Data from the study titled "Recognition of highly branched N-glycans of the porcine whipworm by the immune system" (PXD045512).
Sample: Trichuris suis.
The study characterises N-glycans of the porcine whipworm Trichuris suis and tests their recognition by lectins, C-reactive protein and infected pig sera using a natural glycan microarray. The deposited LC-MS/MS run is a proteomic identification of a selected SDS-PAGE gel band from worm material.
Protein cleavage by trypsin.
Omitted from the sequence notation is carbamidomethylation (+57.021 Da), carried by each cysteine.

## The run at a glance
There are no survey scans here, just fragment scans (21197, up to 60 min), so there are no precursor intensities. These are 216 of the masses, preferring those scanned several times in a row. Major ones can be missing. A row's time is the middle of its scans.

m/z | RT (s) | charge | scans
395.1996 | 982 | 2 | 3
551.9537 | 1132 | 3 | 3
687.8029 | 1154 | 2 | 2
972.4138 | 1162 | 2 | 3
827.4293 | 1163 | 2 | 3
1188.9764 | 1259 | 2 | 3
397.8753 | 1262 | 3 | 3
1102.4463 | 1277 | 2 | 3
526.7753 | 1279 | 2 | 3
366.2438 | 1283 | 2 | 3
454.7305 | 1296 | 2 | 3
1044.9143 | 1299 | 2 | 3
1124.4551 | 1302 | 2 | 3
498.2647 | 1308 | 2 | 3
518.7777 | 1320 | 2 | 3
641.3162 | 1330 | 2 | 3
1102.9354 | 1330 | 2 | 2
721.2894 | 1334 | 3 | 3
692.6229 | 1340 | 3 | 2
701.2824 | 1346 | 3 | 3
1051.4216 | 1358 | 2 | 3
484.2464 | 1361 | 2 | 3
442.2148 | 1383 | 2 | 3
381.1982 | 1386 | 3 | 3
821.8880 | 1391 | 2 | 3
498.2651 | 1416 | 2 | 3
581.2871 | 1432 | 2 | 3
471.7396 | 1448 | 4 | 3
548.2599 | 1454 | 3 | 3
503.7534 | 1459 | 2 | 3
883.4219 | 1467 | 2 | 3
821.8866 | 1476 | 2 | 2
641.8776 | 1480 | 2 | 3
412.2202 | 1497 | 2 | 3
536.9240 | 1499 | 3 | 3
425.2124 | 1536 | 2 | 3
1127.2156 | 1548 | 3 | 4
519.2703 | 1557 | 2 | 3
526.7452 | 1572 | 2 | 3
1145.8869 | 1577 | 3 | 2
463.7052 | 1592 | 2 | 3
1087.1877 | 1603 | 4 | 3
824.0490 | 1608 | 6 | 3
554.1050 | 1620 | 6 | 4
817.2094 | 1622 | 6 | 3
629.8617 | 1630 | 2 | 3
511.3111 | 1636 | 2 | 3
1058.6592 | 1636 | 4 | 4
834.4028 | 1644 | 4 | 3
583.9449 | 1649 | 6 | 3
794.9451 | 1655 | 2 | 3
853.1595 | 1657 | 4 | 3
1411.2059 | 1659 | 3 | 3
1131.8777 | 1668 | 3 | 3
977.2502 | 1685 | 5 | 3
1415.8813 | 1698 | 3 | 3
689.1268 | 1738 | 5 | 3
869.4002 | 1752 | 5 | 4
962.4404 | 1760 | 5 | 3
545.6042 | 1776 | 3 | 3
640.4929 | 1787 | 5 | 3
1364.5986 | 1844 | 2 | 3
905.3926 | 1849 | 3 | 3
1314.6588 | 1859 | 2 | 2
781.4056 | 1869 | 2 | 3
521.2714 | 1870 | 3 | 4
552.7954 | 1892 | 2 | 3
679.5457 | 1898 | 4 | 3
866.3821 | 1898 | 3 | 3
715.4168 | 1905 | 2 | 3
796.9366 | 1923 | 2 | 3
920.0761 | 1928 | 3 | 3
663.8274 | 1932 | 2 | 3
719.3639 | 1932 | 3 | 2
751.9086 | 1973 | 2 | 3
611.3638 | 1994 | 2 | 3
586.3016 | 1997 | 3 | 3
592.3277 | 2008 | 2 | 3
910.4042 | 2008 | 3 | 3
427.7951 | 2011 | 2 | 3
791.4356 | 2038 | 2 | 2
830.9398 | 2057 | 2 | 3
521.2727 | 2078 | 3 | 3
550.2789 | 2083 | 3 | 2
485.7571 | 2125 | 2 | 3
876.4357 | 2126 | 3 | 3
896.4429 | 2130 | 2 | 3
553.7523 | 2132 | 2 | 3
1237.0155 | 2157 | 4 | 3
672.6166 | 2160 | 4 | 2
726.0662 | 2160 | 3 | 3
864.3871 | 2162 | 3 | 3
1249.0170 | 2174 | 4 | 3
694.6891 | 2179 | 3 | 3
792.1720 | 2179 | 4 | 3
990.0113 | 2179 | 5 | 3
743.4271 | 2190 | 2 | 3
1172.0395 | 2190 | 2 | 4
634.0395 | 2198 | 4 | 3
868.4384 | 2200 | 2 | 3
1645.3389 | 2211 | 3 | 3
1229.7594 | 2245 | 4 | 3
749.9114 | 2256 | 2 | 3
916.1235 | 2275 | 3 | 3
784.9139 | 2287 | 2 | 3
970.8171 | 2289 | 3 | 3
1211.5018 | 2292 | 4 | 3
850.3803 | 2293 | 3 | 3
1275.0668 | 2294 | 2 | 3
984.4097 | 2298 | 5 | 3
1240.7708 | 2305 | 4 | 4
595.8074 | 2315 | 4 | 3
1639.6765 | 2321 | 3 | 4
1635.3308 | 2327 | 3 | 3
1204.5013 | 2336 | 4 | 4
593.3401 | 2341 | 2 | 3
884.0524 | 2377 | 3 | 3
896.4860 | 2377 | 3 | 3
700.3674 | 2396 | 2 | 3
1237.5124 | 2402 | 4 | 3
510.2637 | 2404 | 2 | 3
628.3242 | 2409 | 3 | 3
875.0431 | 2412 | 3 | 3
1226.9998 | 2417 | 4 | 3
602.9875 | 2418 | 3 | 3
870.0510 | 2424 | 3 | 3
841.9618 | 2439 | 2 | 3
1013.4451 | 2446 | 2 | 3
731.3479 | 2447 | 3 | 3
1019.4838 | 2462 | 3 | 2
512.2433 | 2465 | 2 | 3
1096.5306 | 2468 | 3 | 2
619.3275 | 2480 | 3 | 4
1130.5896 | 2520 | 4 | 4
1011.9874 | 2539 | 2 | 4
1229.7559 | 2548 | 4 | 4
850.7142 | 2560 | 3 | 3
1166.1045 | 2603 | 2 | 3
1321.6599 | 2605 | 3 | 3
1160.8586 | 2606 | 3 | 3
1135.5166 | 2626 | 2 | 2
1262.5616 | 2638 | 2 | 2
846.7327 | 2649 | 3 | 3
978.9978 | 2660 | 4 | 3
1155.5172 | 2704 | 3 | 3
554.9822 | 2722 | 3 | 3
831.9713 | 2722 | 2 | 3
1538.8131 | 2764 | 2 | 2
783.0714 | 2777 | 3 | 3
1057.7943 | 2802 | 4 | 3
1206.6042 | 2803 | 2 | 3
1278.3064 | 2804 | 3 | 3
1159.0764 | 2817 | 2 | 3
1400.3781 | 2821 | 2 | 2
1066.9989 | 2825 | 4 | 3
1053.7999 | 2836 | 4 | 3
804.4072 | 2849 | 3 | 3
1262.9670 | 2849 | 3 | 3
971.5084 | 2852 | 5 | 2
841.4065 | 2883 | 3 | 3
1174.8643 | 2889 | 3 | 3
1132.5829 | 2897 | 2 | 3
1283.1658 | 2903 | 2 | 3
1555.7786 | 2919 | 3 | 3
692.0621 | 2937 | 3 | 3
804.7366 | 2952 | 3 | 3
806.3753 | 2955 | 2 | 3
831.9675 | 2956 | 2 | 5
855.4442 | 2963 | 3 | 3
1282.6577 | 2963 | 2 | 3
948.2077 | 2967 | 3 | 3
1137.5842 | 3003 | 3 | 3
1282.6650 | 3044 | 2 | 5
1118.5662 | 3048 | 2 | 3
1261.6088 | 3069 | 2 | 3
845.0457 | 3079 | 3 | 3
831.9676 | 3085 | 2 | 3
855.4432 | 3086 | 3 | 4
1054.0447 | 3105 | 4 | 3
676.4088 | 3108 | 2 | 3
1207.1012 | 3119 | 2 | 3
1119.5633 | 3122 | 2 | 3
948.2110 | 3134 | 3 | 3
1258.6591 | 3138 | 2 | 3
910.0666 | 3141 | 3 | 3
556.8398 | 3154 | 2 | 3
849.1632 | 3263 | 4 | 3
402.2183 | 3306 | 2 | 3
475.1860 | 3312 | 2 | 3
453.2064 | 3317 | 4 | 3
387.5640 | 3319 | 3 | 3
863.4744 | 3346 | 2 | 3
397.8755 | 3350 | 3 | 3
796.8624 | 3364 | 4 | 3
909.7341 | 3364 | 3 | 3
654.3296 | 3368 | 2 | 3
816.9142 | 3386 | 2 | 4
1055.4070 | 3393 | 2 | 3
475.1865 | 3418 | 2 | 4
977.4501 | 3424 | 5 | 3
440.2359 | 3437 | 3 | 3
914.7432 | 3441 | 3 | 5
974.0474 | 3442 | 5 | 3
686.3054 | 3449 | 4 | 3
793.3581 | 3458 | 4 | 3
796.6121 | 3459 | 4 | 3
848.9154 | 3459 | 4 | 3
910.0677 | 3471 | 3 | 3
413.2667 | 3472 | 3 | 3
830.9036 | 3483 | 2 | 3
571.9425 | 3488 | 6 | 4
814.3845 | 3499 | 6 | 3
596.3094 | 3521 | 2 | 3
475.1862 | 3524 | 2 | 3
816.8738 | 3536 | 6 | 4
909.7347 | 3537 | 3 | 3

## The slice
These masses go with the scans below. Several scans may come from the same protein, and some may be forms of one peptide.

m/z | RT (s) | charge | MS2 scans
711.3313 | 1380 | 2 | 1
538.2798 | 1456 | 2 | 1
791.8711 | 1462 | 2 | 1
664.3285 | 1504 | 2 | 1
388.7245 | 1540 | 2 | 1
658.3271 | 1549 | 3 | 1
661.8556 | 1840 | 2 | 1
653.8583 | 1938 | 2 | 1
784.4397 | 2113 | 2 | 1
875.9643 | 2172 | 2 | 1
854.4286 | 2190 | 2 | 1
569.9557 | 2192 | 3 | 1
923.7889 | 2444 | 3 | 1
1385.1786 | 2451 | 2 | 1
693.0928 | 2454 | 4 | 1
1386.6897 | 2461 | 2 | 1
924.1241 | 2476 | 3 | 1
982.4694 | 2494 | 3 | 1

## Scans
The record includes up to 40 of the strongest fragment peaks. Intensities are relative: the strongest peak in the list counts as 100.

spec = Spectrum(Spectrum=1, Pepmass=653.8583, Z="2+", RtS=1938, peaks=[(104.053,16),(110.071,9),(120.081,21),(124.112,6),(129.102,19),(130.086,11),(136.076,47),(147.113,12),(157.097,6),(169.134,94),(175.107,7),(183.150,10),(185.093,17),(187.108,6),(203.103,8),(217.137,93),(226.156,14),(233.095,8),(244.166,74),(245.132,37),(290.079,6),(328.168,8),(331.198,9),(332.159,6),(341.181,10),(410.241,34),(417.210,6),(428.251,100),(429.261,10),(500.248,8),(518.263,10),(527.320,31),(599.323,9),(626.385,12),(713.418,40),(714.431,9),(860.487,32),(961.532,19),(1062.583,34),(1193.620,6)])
Candidate: IMTTFSVVPSPK
Estimated confidence: 0.99
Labelled peaks:
104.053: imm. M
120.081: imm. F
129.102: y1-H2O+
130.086: y1-NH3+
147.113: y1+
157.097: PS-CO internal
175.107: TT-CO internal
185.093: PS internal
187.108: SV internal
203.103: TT internal
217.137: a2+
226.156: y2-H2O+
233.095: MT internal
244.166: y2+
245.132: b2+
328.168: b3-H2O+
331.198: y3+
410.241: y4-H2O+
428.251: y4+
527.320: y5+
626.385: y6+
713.418: y7+
860.487: y8+
961.532: y9+
1062.583: y10+
1193.620: y11+

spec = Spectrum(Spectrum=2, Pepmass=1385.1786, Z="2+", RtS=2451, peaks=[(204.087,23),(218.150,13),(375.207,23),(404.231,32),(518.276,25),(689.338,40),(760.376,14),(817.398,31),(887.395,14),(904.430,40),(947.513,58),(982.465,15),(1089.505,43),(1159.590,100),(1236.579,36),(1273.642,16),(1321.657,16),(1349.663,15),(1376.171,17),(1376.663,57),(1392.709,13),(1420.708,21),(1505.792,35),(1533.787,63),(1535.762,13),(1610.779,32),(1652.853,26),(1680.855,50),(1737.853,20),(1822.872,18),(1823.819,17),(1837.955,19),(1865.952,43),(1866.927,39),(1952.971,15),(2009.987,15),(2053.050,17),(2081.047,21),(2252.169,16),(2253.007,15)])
Candidate: AGPFGTLFRPDNFIFGQSGAGNNWAK
Estimated confidence: 0.99
Labelled peaks:
218.150: y2+
375.207: NFI internal
404.231: y3+
518.276: y4+
689.338: y6+
760.376: y7+
817.398: y8+
887.395: y9-NH3+
904.430: y9+
947.513: b9+
1089.505: y11+
1159.590: b11+
1236.579: y12+
1273.642: b12+
1349.663: y13+
1376.171: precursor-H2O++
1376.663: precursor-NH3++
1392.709: a13+
1420.708: b13+
1505.792: a14+
1533.787: b14+
1610.779: y15+
1652.853: a15+
1680.855: b15+
1822.872: y17+
1837.955: a17+
1865.952: b17+
1952.971: b18+
2009.987: b19+
2081.047: b20+

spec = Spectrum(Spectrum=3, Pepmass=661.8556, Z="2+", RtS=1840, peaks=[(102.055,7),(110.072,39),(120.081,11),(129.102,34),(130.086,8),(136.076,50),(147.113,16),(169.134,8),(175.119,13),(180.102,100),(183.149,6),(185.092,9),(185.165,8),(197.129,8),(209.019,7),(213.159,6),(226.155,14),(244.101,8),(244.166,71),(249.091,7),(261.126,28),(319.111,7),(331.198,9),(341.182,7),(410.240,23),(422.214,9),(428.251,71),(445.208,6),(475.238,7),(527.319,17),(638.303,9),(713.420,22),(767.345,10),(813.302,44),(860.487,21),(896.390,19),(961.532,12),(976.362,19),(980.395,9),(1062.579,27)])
Compared with scan 1, this peptide measures about 15.99 Da heavier. Shared peaks include scan 1's y2+, y3+, y4+, y5+, y7+, y8+, y9+ and y10+. Moved by the same mass: that scan's b2+ to 261.126.
Candidate: IM[Oxidation]TTFSVVPSPK
Estimated confidence: 0.99
Labelled peaks:
120.081: imm. F
129.102: y1-H2O+
130.086: y1-NH3+
147.113: y1+
185.092: PS internal
197.129: b2-CH4SO+
226.155: y2-H2O+
244.166: y2+
249.091: M[Oxidation]T internal
261.126: b2+
331.198: y3+
410.240: y4-H2O+
428.251: y4+
445.208: b4-H2O+
527.319: y5+
713.420: y7+
860.487: y8+
961.532: y9+
1062.579: y10+

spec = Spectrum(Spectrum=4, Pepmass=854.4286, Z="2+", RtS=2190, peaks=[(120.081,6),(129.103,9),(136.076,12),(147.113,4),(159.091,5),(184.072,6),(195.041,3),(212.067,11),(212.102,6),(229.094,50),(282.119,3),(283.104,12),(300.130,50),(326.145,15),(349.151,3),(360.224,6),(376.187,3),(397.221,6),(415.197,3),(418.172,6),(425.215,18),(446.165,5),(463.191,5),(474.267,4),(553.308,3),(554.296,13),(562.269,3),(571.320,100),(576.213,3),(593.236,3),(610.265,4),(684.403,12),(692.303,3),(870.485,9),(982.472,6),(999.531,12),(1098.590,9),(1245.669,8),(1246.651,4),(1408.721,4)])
Candidate: NNAYFVEWIPNNVK
Estimated confidence: 0.99
Labelled peaks:
120.081: imm. F
129.103: y1-H2O+
136.076: imm. Y
147.113: y1+
159.091: imm. W
212.067: b2-NH3+
212.102: PN internal
229.094: b2+
282.119: b3-H2O+
283.104: b3-NH3+
300.130: b3+
326.145: PNN internal
349.151: NAY internal
360.224: y3+
376.187: FVE internal
397.221: WIP internal
415.197: VEW internal
425.215: PNNV internal
446.165: b4-NH3+
463.191: b4+
474.267: y4+
554.296: y5-NH3+
562.269: FVEW internal
571.320: y5+
593.236: b5-NH3+
610.265: b5+
684.403: y6+
692.303: b6-NH3+
870.485: y7+
999.531: y8+
1098.590: y9+
1245.669: y10+
1408.721: y11+

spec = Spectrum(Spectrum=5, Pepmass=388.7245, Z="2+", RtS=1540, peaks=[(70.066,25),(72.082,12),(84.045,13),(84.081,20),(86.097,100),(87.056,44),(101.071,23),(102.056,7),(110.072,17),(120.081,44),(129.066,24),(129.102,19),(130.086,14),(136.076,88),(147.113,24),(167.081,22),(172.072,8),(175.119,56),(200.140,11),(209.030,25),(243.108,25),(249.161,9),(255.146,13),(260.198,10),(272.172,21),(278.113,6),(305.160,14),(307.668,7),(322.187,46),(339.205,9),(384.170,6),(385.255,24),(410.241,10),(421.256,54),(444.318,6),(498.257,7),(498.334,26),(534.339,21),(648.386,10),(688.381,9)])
Candidate: AGNLVFR
Estimated confidence: 0.99
Labelled peaks:
72.082: imm. V
86.097: imm. L/I
87.056: imm. N
101.071: a2+
120.081: imm. F
129.066: b2+
172.072: GN internal
175.119: y1+
243.108: b3+
305.160: y2-NH3+
322.187: y2+
421.256: y3+
534.339: y4+
648.386: y5+
688.381: y6-NH3+

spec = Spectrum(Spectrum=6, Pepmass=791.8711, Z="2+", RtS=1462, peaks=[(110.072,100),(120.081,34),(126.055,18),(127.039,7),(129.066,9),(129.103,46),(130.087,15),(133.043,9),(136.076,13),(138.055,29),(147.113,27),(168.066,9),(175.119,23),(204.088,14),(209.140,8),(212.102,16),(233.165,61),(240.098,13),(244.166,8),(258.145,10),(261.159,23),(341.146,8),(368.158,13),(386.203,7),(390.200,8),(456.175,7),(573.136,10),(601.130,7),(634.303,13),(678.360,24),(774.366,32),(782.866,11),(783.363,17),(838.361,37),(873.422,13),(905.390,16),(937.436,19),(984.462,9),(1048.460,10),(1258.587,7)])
Candidate: FIEQQVGM[Oxidation]TEEQK
Estimated confidence: 0.99
Labelled peaks:
120.081: imm. F
129.103: y1-H2O+
130.087: y1-NH3+
147.113: y1+
233.165: a2+
258.145: y2-NH3+
261.159: b2+
386.203: y3-H2O+
390.200: b3+
634.303: y5+
774.366: y7-CH4SO+
782.866: precursor-H2O++
783.363: precursor-NH3++
838.361: y7+
937.436: y8+
1048.460: y9-NH3+
1258.587: y11-CH4SO+

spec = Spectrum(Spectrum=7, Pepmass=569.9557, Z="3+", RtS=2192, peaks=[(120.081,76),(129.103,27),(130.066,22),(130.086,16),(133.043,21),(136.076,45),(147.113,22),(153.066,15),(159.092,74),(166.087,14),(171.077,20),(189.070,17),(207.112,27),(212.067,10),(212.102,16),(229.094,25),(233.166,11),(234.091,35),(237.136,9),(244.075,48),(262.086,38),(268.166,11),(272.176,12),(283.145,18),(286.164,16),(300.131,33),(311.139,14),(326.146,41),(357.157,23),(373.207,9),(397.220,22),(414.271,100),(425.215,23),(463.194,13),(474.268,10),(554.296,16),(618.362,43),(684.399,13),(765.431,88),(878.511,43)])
The same neutral mass as scan 4, at another charge and at about the same time. The peaks in common include that scan's b2+, b3+, b4+, y1+, y4+ and y6+.
Candidate: NNAYFVEWIPNNVK
Estimated confidence: 0.99
Labelled peaks:
120.081: imm. F
129.103: y1-H2O+
130.086: y1-NH3+
136.076: imm. Y
147.113: y1+
159.092: imm. W
212.067: b2-NH3+
229.094: b2+
286.164: y5++
300.131: b3+
326.146: PNN internal
425.215: PNNV internal
463.194: b4+
474.268: y4+
554.296: y5-NH3+
684.399: y6+
Looks chimeric with: CTIFGFPGLK, charge 2, m/z 570.30; its peaks: b2+ 262.086, y4+ 414.271, y6+ 618.362, y7+ 765.431, y8+ 878.511

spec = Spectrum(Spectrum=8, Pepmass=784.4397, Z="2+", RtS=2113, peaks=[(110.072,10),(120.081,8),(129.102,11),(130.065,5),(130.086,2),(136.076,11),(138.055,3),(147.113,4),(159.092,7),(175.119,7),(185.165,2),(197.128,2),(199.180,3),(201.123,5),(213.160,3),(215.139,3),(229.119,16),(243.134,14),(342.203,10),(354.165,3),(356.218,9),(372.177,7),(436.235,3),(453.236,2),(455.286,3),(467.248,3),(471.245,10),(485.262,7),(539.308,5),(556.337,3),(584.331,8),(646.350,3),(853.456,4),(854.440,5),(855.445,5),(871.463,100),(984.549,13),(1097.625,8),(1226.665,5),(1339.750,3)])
Candidate: VELELIPQGTLAER
Estimated confidence: 0.99
Labelled peaks:
175.119: y1+
197.128: TL-H2O internal
201.123: a2+
215.139: TL internal
229.119: b2+
243.134: EL internal
342.203: b3+
354.165: ELE-H2O internal
356.218: LEL internal
372.177: ELE internal
436.235: y8++
453.236: b4-H2O+
471.245: b4+
485.262: ELEL internal
556.337: a5+
584.331: b5+
646.350: y6+
853.456: y8-H2O+
854.440: y8-NH3+
855.445: y8-NH3+ M+1
871.463: y8+
984.549: y9+
1097.625: y10+
1226.665: y11+
1339.750: y12+

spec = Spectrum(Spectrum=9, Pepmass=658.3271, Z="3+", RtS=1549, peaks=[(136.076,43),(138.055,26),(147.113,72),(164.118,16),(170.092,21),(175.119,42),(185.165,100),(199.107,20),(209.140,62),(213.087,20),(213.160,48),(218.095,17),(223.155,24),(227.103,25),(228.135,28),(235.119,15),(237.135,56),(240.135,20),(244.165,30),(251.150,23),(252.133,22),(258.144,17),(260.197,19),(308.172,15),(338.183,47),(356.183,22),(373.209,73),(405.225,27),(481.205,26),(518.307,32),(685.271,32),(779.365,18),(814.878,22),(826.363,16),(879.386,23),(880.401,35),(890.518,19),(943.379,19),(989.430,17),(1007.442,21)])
Candidate: IVMACEDEHQLKEEIK isolated at M+1
Estimated confidence: 0.80
Not ruled out: something else - 0.20
Labelled peaks:
147.113: y1+
185.165: a2+
213.160: b2+
260.197: y2+
779.365: y12++
814.878: y13++
880.401: y14++

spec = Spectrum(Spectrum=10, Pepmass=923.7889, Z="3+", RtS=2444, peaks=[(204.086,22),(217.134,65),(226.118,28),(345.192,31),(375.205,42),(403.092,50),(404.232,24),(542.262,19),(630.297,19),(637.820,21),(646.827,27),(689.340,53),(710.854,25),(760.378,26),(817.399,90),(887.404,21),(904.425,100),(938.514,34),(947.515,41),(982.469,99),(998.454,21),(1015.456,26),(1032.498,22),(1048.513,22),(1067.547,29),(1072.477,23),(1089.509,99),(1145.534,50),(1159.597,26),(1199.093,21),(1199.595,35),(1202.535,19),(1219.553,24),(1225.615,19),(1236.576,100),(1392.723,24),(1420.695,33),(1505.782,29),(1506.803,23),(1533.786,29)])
The same neutral mass as scan 2, in a different charge state and at about the same time. The peaks in common include scan 2's b14+, y3+, y6+, y7+, y8+, y9+, y11+ and y12+.
Candidate: AGPFGTLFRPDNFIFGQSGAGNNWAK
Estimated confidence: 0.99
Labelled peaks:
226.118: b3+
375.205: NFI internal
404.232: y3+
689.340: y6+
710.854: b13++
760.378: y7+
817.399: y8+
887.404: y9-NH3+
904.425: y9+
947.515: b9+
1015.456: y10-NH3+
1032.498: y10+
1072.477: y11-NH3+
1089.509: y11+
1159.597: b11+
1199.093: y22++
1199.595: y22++ M+1
1219.553: y12-NH3+
1236.576: y12+
1420.695: b13+
1533.786: b14+

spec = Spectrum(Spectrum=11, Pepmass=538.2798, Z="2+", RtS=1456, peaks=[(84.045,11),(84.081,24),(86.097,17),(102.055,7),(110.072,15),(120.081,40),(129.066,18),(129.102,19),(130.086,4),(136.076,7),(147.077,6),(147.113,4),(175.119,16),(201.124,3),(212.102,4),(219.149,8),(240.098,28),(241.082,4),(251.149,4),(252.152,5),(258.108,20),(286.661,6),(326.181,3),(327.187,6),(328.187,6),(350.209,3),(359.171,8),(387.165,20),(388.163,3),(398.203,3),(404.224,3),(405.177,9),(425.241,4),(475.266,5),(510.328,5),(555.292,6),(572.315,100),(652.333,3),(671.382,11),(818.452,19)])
Candidate: EQFVPASAAR
Estimated confidence: 0.99
Labelled peaks:
84.045: imm. E-H2O
102.055: a1+
120.081: imm. F
175.119: y1+
240.098: b2-H2O+
241.082: b2-NH3+
258.108: b2+
286.661: y6++
327.187: y7-H2O++
387.165: b3-H2O+
398.203: PASAA internal
404.224: y4+
405.177: b3+
475.266: y5+
555.292: y6-NH3+
572.315: y6+
671.382: y7+
818.452: y8+

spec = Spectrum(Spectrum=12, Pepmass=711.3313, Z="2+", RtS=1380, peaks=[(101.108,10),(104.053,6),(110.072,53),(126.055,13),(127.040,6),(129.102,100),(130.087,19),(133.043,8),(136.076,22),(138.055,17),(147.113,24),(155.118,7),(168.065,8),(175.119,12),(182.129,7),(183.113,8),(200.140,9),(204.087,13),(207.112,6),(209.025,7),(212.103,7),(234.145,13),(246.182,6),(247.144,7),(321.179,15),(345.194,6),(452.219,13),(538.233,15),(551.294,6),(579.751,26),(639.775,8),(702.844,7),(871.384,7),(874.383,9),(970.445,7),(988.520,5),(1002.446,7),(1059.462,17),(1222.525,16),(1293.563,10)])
Candidate: unknown

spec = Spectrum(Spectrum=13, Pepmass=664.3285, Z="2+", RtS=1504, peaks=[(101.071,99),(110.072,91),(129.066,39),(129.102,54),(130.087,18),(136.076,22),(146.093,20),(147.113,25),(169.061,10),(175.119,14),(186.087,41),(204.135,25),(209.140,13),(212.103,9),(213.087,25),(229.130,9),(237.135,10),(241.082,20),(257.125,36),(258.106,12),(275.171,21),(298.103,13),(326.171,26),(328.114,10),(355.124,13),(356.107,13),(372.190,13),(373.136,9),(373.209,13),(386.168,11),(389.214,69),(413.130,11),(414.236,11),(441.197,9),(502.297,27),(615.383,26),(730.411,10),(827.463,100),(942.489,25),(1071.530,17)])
Candidate: AGQEDPDLINAGK
Estimated confidence: 0.99
Labelled peaks:
101.071: a2+
129.066: b2+
129.102: y1-H2O+
130.087: y1-NH3+
147.113: y1+
186.087: GQ internal
204.135: y2+
213.087: DP internal
229.130: a3+
257.125: b3+
275.171: y3+
326.171: PDL internal
328.114: DPD internal
355.124: QED-H2O internal
372.190: y4-NH3+
373.136: QED internal
386.168: b4+
389.214: y4+
414.236: y8++
441.197: DPDL internal
502.297: y5+
615.383: y6+
730.411: y7+
827.463: y8+
942.489: y9+
1071.530: y10+

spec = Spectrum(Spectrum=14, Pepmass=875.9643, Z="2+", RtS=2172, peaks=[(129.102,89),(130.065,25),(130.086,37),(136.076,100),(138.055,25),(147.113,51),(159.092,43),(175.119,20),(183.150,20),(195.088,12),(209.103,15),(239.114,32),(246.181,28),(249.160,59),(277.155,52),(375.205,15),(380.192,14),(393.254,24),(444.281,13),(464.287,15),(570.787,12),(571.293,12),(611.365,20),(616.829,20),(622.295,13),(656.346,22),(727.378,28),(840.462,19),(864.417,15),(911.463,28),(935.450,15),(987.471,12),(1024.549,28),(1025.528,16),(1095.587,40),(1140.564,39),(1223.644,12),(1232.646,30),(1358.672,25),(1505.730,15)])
Candidate: YILEHALNADFAFVK
Estimated confidence: 0.99
Labelled peaks:
129.102: y1-H2O+
130.086: y1-NH3+
136.076: imm. Y
147.113: y1+
209.103: HA internal
246.181: y2+
249.160: a2+
277.155: b2+
380.192: LEH internal
393.254: y3+
464.287: y4+
570.787: b10++
571.293: b10++ M+1
611.365: y5+
616.829: y11++
656.346: b5+
727.378: b6+
840.462: b7+
911.463: y8+
1024.549: y9+
1025.528: b9+
1095.587: y10+
1140.564: b10+
1232.646: y11+
1358.672: b12+
1505.730: b13+

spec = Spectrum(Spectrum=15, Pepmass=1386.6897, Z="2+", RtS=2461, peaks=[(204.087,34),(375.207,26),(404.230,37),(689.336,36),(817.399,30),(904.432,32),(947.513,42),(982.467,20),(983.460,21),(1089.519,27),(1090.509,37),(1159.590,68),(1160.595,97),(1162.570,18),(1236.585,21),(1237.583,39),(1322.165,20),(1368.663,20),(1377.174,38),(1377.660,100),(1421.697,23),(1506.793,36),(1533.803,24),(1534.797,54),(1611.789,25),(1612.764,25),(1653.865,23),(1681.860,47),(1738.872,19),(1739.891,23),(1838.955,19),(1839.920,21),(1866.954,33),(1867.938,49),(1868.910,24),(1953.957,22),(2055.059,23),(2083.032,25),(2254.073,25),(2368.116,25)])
Candidate: AGPFGTLFRPDN[Deamidated]FIFGQSGAGNNWAK isolated at M+2
Estimated confidence: 0.90
Labelled peaks:
404.230: y3+
689.336: y6+
817.399: y8+
904.432: y9+
947.513: b9+
1089.519: y11+
1159.590: b11+
1160.595: b11+ M+1
1162.570: y21-NH3++
1236.585: y12+
1237.583: y12+ M+1
1377.174: precursor-NH3++
1421.697: b13+
1506.793: a14+
1534.797: b14+
1611.789: y15+
1681.860: b15+
1738.872: b16+
1866.954: b17+
1953.957: b18+

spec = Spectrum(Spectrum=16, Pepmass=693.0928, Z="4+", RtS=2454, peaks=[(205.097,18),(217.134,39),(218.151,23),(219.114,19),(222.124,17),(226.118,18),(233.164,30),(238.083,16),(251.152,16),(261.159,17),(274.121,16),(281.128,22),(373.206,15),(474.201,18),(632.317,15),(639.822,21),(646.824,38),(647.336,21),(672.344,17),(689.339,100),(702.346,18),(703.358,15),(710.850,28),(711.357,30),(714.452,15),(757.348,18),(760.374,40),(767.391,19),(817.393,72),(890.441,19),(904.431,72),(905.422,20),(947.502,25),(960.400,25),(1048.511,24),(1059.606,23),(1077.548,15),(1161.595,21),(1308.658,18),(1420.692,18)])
Same neutral mass as scan 2, at another charge and at about the same time. The peaks in common include that scan's b9+, b13+, y2+, y6+, y7+, y8+ and y9+.
Candidate: AGPFGTLFRPDNFIFGQSGAGNNWAK
Estimated confidence: 0.90
Labelled peaks:
205.097: FG internal
218.151: y2+
226.118: b3+
233.164: LF-CO internal
261.159: LF internal
632.317: y5+
689.339: y6+
702.346: b13-NH3++
710.850: b13++
711.357: b13++ M+1
760.374: y7+
767.391: b14++
817.393: y8+
904.431: y9+
947.502: b9+
1161.595: y21-H2O++
1420.692: b13+

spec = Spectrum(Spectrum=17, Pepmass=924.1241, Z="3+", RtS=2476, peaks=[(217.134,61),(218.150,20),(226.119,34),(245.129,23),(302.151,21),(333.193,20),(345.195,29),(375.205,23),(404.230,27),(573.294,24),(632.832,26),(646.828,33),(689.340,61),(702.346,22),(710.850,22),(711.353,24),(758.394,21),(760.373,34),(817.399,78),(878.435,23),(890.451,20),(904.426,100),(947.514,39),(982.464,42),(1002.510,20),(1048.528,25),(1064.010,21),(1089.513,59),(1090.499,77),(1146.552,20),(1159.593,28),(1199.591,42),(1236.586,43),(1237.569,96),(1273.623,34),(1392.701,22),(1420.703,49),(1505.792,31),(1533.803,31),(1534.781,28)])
Against scan 10, the neutral mass is about 1.01 Da heavier. The peaks in common include that scan's b13+, b13++, b14+, y3+, y6+, y7+, y8+ and y9+. Moved by the same mass, divided by the ion's charge: scan 10's y11+ to 1090.499, y12+ to 1237.569, y22++ to 1199.591.
Candidate: AGPFGTLFRPDNFIFGQ[Deamidated]SGAGNNWAK
Estimated confidence: 0.55
Not ruled out: AGPFGTLFRPDNFIFGQSGAGNNWAK isolated at M+1 - 0.30
Labelled peaks, taking the likeliest candidate:
217.134: PF-CO internal
218.150: y2+
226.119: b3+
245.129: PF internal
302.151: GPF internal
375.205: NFI internal
404.230: y3+
689.340: y6+
702.346: b13-NH3++
710.850: b13++
711.353: b13++ M+1
758.394: b14-H2O++
760.373: y7+
817.399: y8+
904.426: y9+
947.514: b9+
1064.010: y19++
1090.499: y11+
1159.593: b11+
1199.591: y22++
1237.569: y12+
1273.623: b12+
1420.703: b13+
1505.792: a14+
1533.803: b14+

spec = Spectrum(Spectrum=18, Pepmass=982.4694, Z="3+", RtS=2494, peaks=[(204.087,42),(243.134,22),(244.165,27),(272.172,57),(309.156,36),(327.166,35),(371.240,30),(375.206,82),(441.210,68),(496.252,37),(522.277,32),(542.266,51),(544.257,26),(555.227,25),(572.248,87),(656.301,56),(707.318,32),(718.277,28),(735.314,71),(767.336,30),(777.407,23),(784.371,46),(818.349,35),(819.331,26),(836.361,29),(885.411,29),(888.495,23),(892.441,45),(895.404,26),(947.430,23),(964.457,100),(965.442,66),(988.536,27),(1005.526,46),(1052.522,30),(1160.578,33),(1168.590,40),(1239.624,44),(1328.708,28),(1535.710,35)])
Candidate: GGHLDMTVLGAMQVSCQGDFANWVVPR
Estimated confidence: 0.90
Labelled peaks:
272.172: y2+
371.240: y3+
947.430: y16++
988.536: y8+
1052.522: b11+
1160.578: y10+
1535.710: y13+

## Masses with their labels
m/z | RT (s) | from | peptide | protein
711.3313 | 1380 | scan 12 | unknown | -
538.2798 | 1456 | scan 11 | EQFVPASAAR | Succinyl-CoA:3-ketoacid-coenzyme A transferase (A0A085NS93)
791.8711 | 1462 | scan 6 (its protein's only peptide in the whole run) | FIEQQVGM[Oxidation]TEEQK | Globin domain-containing protein (A0A085MKY1) (rests on one peptide)
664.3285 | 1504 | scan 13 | AGQEDPDLINAGK | Succinyl-CoA:3-ketoacid-coenzyme A transferase (A0A085NS93)
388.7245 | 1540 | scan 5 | AGNLVFR | Succinyl-CoA:3-ketoacid-coenzyme A transferase (A0A085NS93)
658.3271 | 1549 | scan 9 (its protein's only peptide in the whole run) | IVMACEDEHQLKEEIK isolated at M+1 (uncertain) | Globin domain-containing protein (A0A085MKY1), if the peptide is right (rests on one peptide)
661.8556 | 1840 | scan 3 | IM[Oxidation]TTFSVVPSPK | Tubulin beta chain (A0A085NBL3)
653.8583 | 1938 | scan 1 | IMTTFSVVPSPK | Tubulin beta chain (A0A085NBL3)
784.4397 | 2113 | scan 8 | VELELIPQGTLAER | Succinyl-CoA:3-ketoacid-coenzyme A transferase (A0A085NS93)
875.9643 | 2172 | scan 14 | YILEHALNADFAFVK | Succinyl-CoA:3-ketoacid-coenzyme A transferase (A0A085NS93)
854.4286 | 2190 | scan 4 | NNAYFVEWIPNNVK | Tubulin beta chain (A0A085NBL3)
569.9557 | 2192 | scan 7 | NNAYFVEWIPNNVK | Tubulin beta chain (A0A085NBL3)
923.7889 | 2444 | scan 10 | AGPFGTLFRPDNFIFGQSGAGNNWAK | Tubulin beta chain (A0A085NBL3)
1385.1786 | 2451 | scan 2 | AGPFGTLFRPDNFIFGQSGAGNNWAK | Tubulin beta chain (A0A085NBL3)
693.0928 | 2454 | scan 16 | AGPFGTLFRPDNFIFGQSGAGNNWAK | Tubulin beta chain (A0A085NBL3)
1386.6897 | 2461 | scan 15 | AGPFGTLFRPDN[Deamidated]FIFGQSGAGNNWAK isolated at M+2 | Tubulin beta chain (A0A085NBL3)
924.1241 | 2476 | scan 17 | AGPFGTLFRPDNFIFGQ[Deamidated]SGAGNNWAK (uncertain) | Tubulin beta chain (A0A085NBL3)
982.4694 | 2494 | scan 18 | GGHLDMTVLGAMQVSCQGDFANWVVPR | Succinyl-CoA:3-ketoacid-coenzyme A transferase (A0A085NS93)

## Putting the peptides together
- Scans 1, 2, 3, 4, 7, 10, 15, 16 and 17: 3 peptides of Tubulin beta chain (M514_02345, A0A085NBL3). These scans cover residues 78-103, 163-174 and 336-349 of its 462 residues.
- Scans 5, 8, 11, 13, 14 and 18: 6 peptides of Succinyl-CoA:3-ketoacid-coenzyme A transferase (M514_11613, A0A085NS93). These scans cover residues 129-142, 195-209, 216-222, 286-295, 349-361 and 384-410 of its 511 residues.